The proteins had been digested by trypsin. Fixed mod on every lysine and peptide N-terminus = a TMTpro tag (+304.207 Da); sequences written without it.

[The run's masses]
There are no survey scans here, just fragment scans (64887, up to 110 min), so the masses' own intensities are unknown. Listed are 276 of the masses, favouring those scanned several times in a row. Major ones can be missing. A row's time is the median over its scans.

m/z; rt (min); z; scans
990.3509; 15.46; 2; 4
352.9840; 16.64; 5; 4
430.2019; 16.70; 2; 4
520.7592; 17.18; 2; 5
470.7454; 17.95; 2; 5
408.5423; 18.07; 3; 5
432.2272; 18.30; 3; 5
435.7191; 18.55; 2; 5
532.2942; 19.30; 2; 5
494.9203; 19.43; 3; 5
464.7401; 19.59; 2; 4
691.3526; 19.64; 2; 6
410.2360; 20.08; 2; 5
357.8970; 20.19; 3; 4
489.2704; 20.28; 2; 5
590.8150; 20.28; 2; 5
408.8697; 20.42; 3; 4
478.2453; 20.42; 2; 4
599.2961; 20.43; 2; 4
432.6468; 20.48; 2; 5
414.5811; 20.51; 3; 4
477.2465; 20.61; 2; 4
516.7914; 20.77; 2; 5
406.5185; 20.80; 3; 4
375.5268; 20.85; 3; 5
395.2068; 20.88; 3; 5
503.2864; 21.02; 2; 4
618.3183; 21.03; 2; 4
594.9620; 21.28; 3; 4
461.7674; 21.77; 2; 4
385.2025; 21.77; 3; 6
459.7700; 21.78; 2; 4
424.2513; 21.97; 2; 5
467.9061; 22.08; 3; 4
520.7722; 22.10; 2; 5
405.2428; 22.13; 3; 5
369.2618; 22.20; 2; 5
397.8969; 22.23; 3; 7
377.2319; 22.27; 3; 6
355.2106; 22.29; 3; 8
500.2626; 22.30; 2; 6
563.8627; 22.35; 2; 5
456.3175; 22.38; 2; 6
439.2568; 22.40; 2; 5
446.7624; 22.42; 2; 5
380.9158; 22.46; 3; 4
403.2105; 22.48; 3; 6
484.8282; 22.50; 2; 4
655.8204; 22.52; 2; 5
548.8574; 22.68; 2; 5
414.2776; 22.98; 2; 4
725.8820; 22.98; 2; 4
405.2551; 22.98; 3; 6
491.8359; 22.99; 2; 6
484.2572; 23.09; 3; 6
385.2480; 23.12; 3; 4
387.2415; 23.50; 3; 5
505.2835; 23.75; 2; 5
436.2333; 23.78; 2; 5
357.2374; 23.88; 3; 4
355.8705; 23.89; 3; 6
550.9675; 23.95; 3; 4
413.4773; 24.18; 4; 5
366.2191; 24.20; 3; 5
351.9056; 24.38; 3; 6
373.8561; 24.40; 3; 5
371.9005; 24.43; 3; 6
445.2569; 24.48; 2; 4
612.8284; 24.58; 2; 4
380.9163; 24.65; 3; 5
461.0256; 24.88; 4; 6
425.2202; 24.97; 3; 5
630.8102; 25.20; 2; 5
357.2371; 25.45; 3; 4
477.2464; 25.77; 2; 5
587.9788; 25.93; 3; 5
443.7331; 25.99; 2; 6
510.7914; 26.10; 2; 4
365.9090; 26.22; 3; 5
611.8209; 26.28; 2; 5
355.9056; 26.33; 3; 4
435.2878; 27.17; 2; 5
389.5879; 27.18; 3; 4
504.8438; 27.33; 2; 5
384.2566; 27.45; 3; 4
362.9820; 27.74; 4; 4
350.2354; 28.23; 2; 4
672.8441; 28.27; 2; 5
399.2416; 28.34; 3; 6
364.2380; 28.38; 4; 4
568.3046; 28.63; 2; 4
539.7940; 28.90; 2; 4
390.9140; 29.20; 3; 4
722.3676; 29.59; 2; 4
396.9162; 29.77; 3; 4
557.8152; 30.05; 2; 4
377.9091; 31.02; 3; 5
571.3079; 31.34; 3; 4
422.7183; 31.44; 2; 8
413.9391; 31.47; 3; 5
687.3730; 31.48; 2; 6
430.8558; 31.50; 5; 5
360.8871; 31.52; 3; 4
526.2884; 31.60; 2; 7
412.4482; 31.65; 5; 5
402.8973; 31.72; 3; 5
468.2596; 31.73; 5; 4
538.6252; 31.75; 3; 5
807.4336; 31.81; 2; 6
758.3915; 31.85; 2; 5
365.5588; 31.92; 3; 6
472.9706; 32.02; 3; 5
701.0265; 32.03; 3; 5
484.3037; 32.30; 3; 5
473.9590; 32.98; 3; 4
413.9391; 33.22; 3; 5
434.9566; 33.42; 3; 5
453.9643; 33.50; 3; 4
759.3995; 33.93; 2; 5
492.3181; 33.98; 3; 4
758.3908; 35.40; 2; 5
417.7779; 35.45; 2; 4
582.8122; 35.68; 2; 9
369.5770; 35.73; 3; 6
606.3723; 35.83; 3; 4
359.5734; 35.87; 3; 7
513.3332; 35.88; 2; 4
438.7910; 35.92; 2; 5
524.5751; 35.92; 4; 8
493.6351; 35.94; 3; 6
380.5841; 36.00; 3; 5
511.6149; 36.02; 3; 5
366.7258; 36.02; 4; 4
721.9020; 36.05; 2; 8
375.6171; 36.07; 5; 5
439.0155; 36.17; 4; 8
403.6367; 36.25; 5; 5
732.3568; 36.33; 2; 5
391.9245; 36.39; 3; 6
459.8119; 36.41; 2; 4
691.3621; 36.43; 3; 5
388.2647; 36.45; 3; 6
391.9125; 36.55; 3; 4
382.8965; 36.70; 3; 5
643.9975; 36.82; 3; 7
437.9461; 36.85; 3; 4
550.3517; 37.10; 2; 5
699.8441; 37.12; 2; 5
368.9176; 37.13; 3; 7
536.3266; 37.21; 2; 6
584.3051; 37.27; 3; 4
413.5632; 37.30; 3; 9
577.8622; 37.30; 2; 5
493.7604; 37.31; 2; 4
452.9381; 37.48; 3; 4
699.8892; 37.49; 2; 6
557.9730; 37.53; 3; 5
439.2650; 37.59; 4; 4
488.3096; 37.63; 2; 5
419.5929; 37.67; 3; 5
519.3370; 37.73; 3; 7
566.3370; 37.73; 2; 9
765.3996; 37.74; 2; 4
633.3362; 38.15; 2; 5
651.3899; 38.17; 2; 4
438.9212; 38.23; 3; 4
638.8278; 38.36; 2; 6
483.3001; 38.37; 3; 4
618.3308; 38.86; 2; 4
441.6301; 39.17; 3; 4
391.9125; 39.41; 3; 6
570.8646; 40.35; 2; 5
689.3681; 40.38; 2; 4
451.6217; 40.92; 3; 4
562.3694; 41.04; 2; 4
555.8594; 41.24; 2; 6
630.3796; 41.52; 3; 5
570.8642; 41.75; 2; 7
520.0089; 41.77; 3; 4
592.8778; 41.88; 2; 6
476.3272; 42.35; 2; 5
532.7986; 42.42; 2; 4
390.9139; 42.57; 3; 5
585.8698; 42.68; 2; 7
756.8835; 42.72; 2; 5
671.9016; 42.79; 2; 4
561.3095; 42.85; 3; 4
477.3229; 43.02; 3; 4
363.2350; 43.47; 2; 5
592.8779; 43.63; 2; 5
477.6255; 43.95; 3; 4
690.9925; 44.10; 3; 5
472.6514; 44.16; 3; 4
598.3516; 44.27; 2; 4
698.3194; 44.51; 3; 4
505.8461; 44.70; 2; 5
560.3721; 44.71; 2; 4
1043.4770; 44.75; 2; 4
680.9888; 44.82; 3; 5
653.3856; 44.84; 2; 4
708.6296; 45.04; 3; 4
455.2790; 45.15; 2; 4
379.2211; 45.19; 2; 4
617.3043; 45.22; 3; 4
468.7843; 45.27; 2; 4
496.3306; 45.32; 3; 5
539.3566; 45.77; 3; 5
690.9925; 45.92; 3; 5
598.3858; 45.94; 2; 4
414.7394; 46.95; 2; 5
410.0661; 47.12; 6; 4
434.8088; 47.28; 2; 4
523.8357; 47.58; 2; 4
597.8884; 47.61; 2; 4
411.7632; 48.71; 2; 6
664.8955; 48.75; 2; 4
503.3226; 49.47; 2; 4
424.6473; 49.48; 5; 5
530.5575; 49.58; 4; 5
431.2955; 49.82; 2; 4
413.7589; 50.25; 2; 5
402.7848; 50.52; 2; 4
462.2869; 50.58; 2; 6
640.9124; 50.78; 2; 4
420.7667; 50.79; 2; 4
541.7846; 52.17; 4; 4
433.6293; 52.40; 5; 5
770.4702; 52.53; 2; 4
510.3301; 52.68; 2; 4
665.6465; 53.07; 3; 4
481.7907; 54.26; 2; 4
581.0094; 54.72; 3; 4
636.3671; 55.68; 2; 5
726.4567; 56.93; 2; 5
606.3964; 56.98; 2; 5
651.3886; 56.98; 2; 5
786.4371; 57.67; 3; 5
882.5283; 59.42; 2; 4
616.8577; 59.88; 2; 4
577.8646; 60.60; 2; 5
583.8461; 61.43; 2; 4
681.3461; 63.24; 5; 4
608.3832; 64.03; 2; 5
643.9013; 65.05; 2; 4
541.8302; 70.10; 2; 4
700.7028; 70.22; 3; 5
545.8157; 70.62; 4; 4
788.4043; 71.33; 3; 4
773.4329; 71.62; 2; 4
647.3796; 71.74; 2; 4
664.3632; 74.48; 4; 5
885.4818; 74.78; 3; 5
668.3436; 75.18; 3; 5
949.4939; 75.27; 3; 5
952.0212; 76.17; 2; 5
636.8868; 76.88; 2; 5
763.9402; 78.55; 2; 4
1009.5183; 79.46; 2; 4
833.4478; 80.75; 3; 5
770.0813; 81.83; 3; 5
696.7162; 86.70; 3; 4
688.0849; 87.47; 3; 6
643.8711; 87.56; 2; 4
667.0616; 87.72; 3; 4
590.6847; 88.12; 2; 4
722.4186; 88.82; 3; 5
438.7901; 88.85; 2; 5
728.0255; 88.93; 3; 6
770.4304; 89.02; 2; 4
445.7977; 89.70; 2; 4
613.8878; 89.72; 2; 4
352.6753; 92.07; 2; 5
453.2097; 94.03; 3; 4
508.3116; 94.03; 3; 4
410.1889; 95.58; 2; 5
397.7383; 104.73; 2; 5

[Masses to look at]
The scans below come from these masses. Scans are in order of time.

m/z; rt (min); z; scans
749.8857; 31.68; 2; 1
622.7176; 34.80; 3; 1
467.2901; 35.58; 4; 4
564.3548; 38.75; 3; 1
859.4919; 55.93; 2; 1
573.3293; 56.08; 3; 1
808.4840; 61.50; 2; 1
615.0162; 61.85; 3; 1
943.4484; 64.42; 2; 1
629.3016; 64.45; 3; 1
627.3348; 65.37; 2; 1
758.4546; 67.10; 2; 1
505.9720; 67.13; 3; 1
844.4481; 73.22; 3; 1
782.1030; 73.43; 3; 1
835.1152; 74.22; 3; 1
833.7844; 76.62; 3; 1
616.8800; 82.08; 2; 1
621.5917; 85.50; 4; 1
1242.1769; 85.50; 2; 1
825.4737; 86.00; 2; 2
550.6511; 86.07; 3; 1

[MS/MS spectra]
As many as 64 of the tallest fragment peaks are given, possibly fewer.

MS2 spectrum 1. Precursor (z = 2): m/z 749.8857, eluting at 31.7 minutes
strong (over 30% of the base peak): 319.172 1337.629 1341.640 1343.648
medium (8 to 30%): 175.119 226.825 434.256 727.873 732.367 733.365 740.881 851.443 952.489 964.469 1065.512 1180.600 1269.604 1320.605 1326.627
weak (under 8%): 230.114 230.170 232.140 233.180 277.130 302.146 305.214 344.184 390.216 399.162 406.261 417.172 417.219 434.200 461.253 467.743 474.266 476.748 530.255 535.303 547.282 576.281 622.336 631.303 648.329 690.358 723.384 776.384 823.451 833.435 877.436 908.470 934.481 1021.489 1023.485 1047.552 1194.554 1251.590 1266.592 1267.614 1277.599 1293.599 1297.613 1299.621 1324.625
Ions assigned:
175.119,y1
230.114,int TQ
232.140,y2
302.146,y3-17
305.214,intact tag
319.172,y3
406.261,a1
417.172,y4-17
434.200,y4
434.256,b1
530.255,y5-17
535.303,b2
547.282,y5
622.336,b3
631.303,y6-17
648.329,y6
723.384,b4
740.881,parent-18^2+
776.384,y7
823.451,a5
833.435,b5-18
851.443,b5
877.436,y8
934.481,b6-18
952.489,b6
964.469,y9
1065.512,y10
1180.600,b8
Rank 1: ETSTQTIDSGR, 0.99

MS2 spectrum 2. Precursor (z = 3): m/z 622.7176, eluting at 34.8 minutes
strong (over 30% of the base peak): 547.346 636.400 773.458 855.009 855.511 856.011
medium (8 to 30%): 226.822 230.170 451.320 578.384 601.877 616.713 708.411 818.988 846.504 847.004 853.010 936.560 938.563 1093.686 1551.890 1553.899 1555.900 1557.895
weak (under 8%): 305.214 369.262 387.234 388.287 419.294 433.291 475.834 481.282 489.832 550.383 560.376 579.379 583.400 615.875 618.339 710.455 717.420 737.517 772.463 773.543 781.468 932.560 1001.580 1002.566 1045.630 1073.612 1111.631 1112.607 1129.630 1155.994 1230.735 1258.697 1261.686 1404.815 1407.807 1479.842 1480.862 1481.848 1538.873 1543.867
Ions assigned:
305.214,intact tag
369.262,b1^2+
387.234,y4^2+
433.291,b2^2+
451.320,y1
489.832,b3^2+
547.346,b4^2+
579.379,y2
615.875,b5^2+
616.713,parent-18^3+
636.400,y3
708.411,b7^2+
737.517,b1
773.458,y4
1093.686,b4
1112.607,y7-17
1129.630,y7
1230.735,b5
Rank 1: KQLDHGQK, 0.99

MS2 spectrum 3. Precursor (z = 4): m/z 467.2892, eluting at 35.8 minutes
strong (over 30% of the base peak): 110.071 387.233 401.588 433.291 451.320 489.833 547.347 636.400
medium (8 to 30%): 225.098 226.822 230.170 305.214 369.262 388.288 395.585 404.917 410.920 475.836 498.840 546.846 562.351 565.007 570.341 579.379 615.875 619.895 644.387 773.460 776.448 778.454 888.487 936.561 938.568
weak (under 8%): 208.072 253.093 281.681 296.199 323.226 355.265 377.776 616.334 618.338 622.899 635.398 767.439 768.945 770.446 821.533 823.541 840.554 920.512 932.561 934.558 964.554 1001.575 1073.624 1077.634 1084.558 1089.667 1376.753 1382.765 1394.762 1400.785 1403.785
The same neutral mass as scan 2, in a different charge state. The peaks in common include scan 2's b3^2+, b4^2+, b5^2+, y1, y2, y3, y4 and y4^2+.
Ions assigned:
110.071,H immonium
225.098,int DH-28
253.093,int DH
281.681,y2-17^2+
305.214,intact tag
369.262,b1^2+
387.233,y4^2+
410.920,b5^3+
433.291,b2^2+
451.320,y1
489.833,b3^2+
547.347,b4^2+
562.351,y2-17
579.379,y2
615.875,b5^2+
636.400,y3
644.387,b6^2+
773.460,y4
888.487,y5
1001.575,y6
Rank 1: KQLDHGQK, 0.99

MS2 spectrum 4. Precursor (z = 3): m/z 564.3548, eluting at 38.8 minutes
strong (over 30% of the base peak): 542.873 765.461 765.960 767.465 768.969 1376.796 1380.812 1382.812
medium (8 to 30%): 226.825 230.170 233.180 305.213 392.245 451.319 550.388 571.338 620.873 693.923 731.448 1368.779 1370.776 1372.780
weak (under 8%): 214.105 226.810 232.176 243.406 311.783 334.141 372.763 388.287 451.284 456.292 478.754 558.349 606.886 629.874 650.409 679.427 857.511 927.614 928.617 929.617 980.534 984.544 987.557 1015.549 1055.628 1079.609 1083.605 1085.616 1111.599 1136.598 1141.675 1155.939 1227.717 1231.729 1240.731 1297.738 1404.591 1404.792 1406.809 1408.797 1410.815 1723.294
Ions assigned:
305.213,intact tag
392.245,b1
451.284,a2
451.319,y1
456.292,b3^2+
550.388,y2
558.349,parent-18^3+
571.338,b5^2+
606.886,y5^2+
620.873,b6^2+
650.409,y6^2+
679.427,y3
1141.675,b5
1240.731,b6
Rank 1: SSKTEVK, 0.90

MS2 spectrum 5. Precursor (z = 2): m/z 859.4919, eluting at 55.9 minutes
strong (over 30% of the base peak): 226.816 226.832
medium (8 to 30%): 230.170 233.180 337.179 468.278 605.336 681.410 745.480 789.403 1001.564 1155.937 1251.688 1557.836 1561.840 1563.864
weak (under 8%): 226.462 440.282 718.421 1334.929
Ions assigned:
440.282,a1
468.278,b1
605.336,b2
681.410,y3
718.421,b3
Rank 1: YHLGYVTEK, 0.95

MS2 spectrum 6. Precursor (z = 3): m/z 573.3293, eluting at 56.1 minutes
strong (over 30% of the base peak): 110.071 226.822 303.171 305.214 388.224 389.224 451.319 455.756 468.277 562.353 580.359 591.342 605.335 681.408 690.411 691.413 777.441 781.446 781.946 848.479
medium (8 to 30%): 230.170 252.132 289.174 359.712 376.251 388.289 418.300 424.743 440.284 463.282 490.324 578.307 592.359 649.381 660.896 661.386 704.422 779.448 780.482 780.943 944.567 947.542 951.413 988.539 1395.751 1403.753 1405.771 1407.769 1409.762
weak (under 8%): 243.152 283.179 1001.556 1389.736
Same neutral mass as scan 5, at another charge and at about the same time. The peaks in common include scan 5's b1, b2 and y3.
Ions assigned:
110.071,H immonium
303.171,b2^2+
305.214,intact tag
359.712,b3^2+
388.224,b4^2+
440.284,a1
451.319,y1
468.277,b1
562.353,y2-18
580.359,y2
605.335,b2
681.408,y3
780.482,y4
Rank 1: YHLGYVTEK, 0.99

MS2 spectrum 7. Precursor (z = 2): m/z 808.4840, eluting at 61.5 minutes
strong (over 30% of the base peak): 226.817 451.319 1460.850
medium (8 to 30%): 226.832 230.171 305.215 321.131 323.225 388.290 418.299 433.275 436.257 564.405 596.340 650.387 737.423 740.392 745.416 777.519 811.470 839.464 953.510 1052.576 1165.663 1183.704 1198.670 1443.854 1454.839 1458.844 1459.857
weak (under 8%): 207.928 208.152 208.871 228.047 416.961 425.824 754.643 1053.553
Ions assigned:
305.215,intact tag
433.275,b1
451.319,y1
564.405,y2
596.340,b2
740.392,b4
777.519,y4
811.470,a5
839.464,b5
953.510,b6
1052.576,b7
1165.663,b8
1183.704,y8
Rank 1: QYSGVNVLK, 0.99

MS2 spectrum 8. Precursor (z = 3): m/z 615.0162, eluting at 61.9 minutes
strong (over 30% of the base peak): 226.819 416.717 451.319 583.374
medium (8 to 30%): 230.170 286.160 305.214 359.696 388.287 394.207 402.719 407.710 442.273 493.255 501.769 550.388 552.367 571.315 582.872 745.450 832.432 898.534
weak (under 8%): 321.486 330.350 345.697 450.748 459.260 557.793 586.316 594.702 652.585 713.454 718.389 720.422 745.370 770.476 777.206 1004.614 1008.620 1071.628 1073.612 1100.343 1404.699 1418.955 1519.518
Ions assigned:
286.160,b2^2+
305.214,intact tag
359.696,b3^2+
407.710,b4-18^2+
416.717,b4^2+
442.273,b1
451.319,y1
493.255,b6-17^2+
501.769,b6^2+
550.388,y2
571.315,b2
713.454,y3
718.389,b3
770.476,y4
832.432,b4
898.534,y6
Rank 1: HEFNLGAGYVK, 0.99

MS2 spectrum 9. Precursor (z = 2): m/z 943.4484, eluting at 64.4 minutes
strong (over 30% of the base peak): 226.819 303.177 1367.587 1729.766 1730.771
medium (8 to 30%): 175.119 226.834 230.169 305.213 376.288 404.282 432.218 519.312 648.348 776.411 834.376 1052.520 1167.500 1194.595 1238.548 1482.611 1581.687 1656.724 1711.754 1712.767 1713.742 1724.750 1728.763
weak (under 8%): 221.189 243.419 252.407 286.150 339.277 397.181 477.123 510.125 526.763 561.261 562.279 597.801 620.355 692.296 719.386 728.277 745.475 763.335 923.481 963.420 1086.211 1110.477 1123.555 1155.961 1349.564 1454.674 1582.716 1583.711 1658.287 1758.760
Ions assigned:
175.119,y1
286.150,y2-17
303.177,y2
305.213,intact tag
376.288,a1
404.282,b1
432.218,y3
519.312,b2
561.261,y4
620.355,a3
648.348,b3
692.296,y5
719.386,b4
763.335,y6
776.411,b5
834.376,y7
923.481,b6
963.420,y8
1052.520,b7
1110.477,y9
1123.555,b8
1167.500,y10
1194.595,b9
1238.548,y11
1349.564,y12-18
1367.587,y12
1454.674,b11
1482.611,y13
1583.711,b12
1711.754,b13
1712.767,b13 isotope
Rank 1: VDEAGFEAAMEEQR, 0.99

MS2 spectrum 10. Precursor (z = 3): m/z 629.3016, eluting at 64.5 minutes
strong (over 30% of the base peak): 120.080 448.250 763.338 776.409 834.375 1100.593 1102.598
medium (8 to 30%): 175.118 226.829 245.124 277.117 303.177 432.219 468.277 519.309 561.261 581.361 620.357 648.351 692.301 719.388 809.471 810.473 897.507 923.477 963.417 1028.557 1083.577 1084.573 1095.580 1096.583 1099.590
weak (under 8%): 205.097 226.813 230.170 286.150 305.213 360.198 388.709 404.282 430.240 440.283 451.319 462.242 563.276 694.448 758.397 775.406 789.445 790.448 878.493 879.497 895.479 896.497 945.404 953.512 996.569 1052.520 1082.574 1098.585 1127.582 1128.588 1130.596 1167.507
Same neutral mass as scan 9, in a different charge state and at about the same time. Shared peaks include scan 9's y2, y3, y4, y5, y6, y7, y8 and y10.
Ions assigned:
120.080,F immonium
175.118,y1
205.097,int GF
277.117,int FE
286.150,y2-17
303.177,y2
305.213,intact tag
404.282,b1
432.219,y3
519.309,b2
561.261,y4
620.357,a3
648.351,b3
692.301,y5
719.388,b4
758.397,b5-18
763.338,y6
776.409,b5
834.375,y7
895.479,a6
923.477,b6
945.404,y8-18
963.417,y8
1052.520,b7
1167.507,y10
Rank 1: VDEAGFEAAMEEQR, 0.99
Apparently also in the isolation window: YLLDSVSR [z=2] - y4 448.250, y5 563.276, b2 581.361, b3 694.448, y7 789.445, b4 809.471, b5 896.497

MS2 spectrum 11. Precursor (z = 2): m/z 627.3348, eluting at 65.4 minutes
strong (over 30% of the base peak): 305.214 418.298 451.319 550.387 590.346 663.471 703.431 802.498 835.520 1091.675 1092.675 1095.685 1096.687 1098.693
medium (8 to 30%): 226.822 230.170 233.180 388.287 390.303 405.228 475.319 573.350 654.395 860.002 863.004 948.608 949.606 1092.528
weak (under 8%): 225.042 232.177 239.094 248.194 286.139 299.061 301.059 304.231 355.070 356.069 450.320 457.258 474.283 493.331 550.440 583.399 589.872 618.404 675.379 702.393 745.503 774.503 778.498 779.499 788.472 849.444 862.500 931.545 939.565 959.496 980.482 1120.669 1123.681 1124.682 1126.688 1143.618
Ions assigned: none
Rank 1: unknown

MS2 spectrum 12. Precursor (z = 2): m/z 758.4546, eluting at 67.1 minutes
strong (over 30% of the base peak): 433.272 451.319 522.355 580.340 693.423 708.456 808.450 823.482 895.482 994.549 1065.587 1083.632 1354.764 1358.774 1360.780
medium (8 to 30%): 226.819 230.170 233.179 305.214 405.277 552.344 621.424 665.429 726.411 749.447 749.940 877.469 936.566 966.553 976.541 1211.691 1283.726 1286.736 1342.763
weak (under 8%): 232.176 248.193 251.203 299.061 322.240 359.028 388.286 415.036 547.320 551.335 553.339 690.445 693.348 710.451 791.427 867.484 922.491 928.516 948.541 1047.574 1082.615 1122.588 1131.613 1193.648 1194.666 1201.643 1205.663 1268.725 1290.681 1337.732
Ions assigned:
305.214,intact tag
405.277,a1
433.272,b1
451.319,y1
522.355,y2
552.344,a2
580.340,b2
621.424,y3
665.429,a3
690.445,y4-18
693.423,b3
708.456,y4
749.447,parent-18^2+
749.940,parent-17^2+
791.427,b4-17
808.450,b4
823.482,y5
867.484,a5
877.469,b5-18
895.482,b5
936.566,y6
966.553,a6
976.541,b6-18
994.549,b6
1047.574,b7-18
1065.587,b7
1083.632,y7
Rank 1: QFLDSVAK, 0.99

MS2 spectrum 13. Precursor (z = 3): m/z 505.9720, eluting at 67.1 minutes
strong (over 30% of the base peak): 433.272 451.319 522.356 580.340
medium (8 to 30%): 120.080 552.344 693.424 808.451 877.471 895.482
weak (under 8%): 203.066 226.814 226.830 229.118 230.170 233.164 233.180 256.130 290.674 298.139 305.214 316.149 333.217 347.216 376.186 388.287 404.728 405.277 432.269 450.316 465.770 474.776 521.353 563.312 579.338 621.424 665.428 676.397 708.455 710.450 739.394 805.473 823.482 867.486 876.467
The same neutral mass as scan 12, in a different charge state and at about the same time. The peaks in common include that scan's b3, b4, b5, y1, y2, y3, y4 and y5.
Ions assigned:
120.080,F immonium
203.066,int DS
229.118,int LD
298.139,int LDS-18
305.214,intact tag
316.149,int LDS
376.186,int FLD
405.277,a1
433.272,b1
451.319,y1
522.356,y2
552.344,a2
563.312,b2-17
580.340,b2
621.424,y3
665.428,a3
676.397,b3-17
693.424,b3
708.455,y4
805.473,y5-18
808.451,b4
823.482,y5
867.486,a5
877.471,b5-18
895.482,b5
Rank 1: QFLDSVAK, 0.99

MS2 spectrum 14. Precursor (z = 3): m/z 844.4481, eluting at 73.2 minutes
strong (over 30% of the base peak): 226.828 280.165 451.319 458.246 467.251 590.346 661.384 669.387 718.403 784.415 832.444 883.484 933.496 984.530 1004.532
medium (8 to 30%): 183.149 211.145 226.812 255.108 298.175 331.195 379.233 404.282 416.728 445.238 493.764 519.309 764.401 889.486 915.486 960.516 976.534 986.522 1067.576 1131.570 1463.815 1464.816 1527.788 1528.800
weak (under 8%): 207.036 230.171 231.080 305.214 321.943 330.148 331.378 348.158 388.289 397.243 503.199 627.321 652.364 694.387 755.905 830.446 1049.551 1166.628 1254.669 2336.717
Ions assigned:
183.149,int PL-28
211.145,int PL
280.165,int PLS-18
298.175,int PLS
305.214,intact tag
330.148,int VM(+15.99)T-18
348.158,int VM(+15.99)T
397.243,int PLSV
404.282,b1
451.319,y1
519.309,b2
590.346,b3
652.364,y2-17
661.384,b4
669.387,y2
718.403,b5
764.401,y10^2+
784.415,y3
832.444,b6
883.484,y4
915.486,b7-18
933.496,b7
976.534,a8
984.530,y5
986.522,b8-18
1004.532,b8
1131.570,y6
1166.628,y7-64
Rank 1: VDAAGNTAPLSVM(+15.99)TVDW(+31.99)K, 0.90

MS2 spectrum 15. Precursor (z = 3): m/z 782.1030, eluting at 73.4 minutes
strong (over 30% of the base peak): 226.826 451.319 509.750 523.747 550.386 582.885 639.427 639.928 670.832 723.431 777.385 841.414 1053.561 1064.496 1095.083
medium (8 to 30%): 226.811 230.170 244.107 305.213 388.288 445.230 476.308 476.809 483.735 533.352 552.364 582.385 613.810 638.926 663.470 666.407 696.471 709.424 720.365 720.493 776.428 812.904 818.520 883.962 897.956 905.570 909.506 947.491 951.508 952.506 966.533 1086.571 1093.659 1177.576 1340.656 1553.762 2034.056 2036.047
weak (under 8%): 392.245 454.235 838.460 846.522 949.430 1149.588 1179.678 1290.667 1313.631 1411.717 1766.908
Ions assigned:
305.213,intact tag
451.319,y1
483.735,b6^2+
550.386,y2
613.810,b8^2+
663.470,y3
670.832,b9^2+
720.365,b10^2+
720.493,y4
776.428,parent-17^3+
777.385,b11^2+
812.904,b12^2+
841.414,b13^2+
897.956,b14^2+
905.570,y6
947.491,b15^2+
949.430,b6-17
1340.656,b9
1553.762,b11
Rank 1: GMDRSDLFNVNAGIVK, 0.99

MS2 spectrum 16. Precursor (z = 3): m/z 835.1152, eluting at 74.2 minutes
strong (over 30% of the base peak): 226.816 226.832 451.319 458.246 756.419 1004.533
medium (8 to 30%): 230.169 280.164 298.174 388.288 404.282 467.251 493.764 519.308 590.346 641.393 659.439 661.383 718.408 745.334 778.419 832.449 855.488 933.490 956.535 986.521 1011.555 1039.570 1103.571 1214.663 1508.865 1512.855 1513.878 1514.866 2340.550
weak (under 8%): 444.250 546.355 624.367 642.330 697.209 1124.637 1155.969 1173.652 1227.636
Relative to scan 14, this peptide measures about 28.00 Da lighter. Recurring here: scan 14's b2, b3, b4, b5, b6, b7, b8 and y1. Moved by the same mass: scan 14's y2 to 641.393, y3 to 756.419, y4 to 855.488, y5 to 956.535, y6 to 1103.571.
Ions assigned:
280.164,int PLS-18
298.174,int PLS
404.282,b1
451.319,y1
519.308,b2
590.346,b3
624.367,y2-17
641.393,y2
661.383,b4
718.408,b5
756.419,y3
832.449,b6
855.488,y4
933.490,b7
956.535,y5
986.521,b8-18
1004.533,b8
1039.570,y6-64
1103.571,y6
1214.663,b10
Rank 1: VDAAGNTAPLSVM(+15.99)TVDW(+3.99)K, 0.90

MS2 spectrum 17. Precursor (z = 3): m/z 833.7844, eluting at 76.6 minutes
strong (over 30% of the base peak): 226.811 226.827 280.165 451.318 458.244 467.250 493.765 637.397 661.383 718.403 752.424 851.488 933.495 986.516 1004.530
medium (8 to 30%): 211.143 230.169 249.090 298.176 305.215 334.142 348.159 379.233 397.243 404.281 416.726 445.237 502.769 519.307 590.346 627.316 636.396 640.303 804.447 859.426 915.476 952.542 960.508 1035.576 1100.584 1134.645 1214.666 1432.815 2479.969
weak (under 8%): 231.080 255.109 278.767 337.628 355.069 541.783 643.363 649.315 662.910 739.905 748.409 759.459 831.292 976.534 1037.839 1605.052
Relative to scan 16, the neutral mass is about 3.99 Da lighter. Shared peaks include that scan's b2, b3, b4, b5, b7, b8, b10 and y1. Shifted by that mass: that scan's y2 to 637.397, y3 to 752.424, y4 to 851.488, y5 to 952.542.
Ions assigned:
211.143,int PL
231.080,int M(+15.99)T-18
249.090,int M(+15.99)T
280.165,int PLS-18
298.176,int PLS
305.215,intact tag
334.142,int SVM(+15.99)
348.159,int VM(+15.99)T
397.243,int PLSV
404.281,b1
451.318,y1
519.307,b2
590.346,b3
637.397,y2
661.383,b4
718.403,b5
748.409,y10^2+
752.424,y3
851.488,y4
915.476,b7-18
933.495,b7
952.542,y5
976.534,a8
986.516,b8-18
1004.530,b8
1035.576,y6-64
1134.645,y7-64
1214.666,b10
Rank 1: VDAAGNTAPLSVM(+15.99)TVDWK, 0.99

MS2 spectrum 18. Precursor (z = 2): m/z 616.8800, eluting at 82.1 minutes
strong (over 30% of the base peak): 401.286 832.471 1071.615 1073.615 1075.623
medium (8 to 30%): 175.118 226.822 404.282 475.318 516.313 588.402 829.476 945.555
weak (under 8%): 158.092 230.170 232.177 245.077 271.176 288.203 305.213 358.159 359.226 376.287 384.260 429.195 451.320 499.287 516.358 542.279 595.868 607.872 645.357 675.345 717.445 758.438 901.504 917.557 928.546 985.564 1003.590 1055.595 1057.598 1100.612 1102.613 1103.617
Ions assigned:
158.092,y1-17
175.118,y1
245.077,int ED
271.176,y2-17
288.203,y2
305.213,intact tag
358.159,int IED
376.287,a1
384.260,y3-17
401.286,y3
404.282,b1
429.195,int AIED
475.318,b2
499.287,y4-17
516.313,y4
588.402,b3
607.872,parent-18^2+
645.357,y5
717.445,b4
758.438,y6
829.476,y7
832.471,b5
917.557,a6
945.555,b6
Rank 1: VAIEDLLR, 0.99

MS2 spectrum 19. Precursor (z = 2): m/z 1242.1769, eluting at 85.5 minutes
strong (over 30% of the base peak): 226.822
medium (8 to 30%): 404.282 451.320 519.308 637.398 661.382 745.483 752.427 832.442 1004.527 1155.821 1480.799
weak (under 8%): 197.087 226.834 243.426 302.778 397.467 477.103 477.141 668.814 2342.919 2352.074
Compared with scan 17, the neutral mass is about 15.99 Da lighter. The peaks in common include scan 17's b1, b2, b4, b8, y1, y2 and y3.
Ions assigned:
404.282,b1
451.320,y1
519.308,b2
637.398,y2
661.382,b4
752.427,y3
832.442,b6
1004.527,b8
Rank 1: VDAAGNTAPLSVMTVDWK, 0.90

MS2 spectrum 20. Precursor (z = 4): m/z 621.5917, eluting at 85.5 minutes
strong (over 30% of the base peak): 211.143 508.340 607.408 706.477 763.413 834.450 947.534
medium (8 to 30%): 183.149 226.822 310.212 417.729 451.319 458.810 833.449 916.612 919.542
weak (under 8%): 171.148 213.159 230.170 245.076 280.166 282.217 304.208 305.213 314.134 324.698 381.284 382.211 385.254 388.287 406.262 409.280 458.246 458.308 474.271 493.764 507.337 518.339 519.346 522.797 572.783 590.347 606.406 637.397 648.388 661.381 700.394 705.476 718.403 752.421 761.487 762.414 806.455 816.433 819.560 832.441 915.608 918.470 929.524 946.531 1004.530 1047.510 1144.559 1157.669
Same neutral mass as scan 19, at another charge and at about the same time. Shared peaks include scan 19's b4, b6, b8, y1, y2 and y3.
Ions assigned:
305.213,intact tag
451.319,y1
590.347,b3
637.397,y2
661.381,b4
700.394,b5-18
718.403,b5
752.421,y3
832.441,b6
1004.530,b8
Rank 1: VDAAGNTAPLSVMTVDWK, 0.90

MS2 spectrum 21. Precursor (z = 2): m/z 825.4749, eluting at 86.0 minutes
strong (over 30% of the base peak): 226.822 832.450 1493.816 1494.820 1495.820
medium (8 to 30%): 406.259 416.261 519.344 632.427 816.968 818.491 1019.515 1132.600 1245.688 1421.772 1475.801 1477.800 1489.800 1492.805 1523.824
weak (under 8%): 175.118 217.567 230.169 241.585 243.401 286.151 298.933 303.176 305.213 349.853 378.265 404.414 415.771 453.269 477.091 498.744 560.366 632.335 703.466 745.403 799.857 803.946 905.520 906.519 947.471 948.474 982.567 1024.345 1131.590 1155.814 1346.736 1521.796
Ions assigned:
175.118,y1
286.151,y3-17
303.176,y3
305.213,intact tag
378.265,a1
406.259,b1
416.261,y4
519.344,b2
632.335,y6
632.427,b3
703.466,b4
818.491,b5
832.450,y8
905.520,b6
906.519,b6 isotope
947.471,y9
948.474,y9 isotope
1131.590,y11
Rank 1: TLLADSLSELAGR, 0.99

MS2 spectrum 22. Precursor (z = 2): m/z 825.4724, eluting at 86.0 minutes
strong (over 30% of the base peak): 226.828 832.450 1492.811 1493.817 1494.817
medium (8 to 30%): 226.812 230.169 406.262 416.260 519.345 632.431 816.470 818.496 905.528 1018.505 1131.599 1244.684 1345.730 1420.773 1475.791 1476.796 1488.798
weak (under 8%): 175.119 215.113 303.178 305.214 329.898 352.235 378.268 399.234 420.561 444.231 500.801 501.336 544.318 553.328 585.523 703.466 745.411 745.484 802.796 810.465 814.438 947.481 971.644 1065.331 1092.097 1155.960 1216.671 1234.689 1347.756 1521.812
Same precursor as scan 21 and at about the same time. The peaks in common include scan 21's b5, b6, y1, y3, y4, y8, y9 and y11.
Ions assigned:
175.119,y1
215.113,y2-17
303.178,y3
305.214,intact tag
378.268,a1
399.234,y4-17
406.262,b1
416.260,y4
501.336,b2-18
519.345,b2
632.431,b3
703.466,b4
745.411,y7
814.438,y8-18
816.470,parent-18^2+
818.496,b5
832.450,y8
905.528,b6
947.481,y9
1018.505,y10
1131.599,y11
1216.671,b9-18
1234.689,b9
1244.684,y12
1347.756,b10
Rank 1: TLLADSLSELAGR, 0.99

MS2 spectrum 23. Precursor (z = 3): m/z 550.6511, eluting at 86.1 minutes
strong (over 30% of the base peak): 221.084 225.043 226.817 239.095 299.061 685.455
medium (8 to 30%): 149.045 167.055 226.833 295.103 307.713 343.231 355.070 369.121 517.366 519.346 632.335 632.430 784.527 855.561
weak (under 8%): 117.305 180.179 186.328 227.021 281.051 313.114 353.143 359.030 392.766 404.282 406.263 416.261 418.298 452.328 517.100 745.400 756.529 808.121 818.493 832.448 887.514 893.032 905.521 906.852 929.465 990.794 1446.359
The same neutral mass as scan 22, in a different charge state and at about the same time. Shared peaks include scan 22's b1, b2, b3, b5, b6, y4 and y8.
Ions assigned:
406.263,b1
416.261,y4
519.346,b2
632.335,y6
632.430,b3
685.455,b4-18
818.493,b5
832.448,y8
887.514,b6-18
905.521,b6
929.465,y9-18
Rank 1: TLLADSLSELAGR, 0.99

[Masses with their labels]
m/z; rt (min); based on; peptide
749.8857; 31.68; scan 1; ETSTQTIDSGR
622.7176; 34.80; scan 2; KQLDHGQK
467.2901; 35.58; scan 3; KQLDHGQK
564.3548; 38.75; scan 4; SSKTEVK
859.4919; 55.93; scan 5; YHLGYVTEK
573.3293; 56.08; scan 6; YHLGYVTEK
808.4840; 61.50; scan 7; QYSGVNVLK
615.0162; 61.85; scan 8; HEFNLGAGYVK
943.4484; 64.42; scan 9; VDEAGFEAAMEEQR
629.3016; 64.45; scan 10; VDEAGFEAAMEEQR
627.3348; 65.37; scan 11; unknown
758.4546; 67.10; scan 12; QFLDSVAK
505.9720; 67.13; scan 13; QFLDSVAK
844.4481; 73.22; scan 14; VDAAGNTAPLSVM(+15.99)TVDW(+31.99)K
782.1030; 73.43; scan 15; GMDRSDLFNVNAGIVK
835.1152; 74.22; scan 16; VDAAGNTAPLSVM(+15.99)TVDW(+3.99)K
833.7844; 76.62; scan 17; VDAAGNTAPLSVM(+15.99)TVDWK
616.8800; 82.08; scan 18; VAIEDLLR
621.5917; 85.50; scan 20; VDAAGNTAPLSVMTVDWK
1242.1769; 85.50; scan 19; VDAAGNTAPLSVMTVDWK
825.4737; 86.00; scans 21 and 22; TLLADSLSELAGR
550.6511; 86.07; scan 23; TLLADSLSELAGR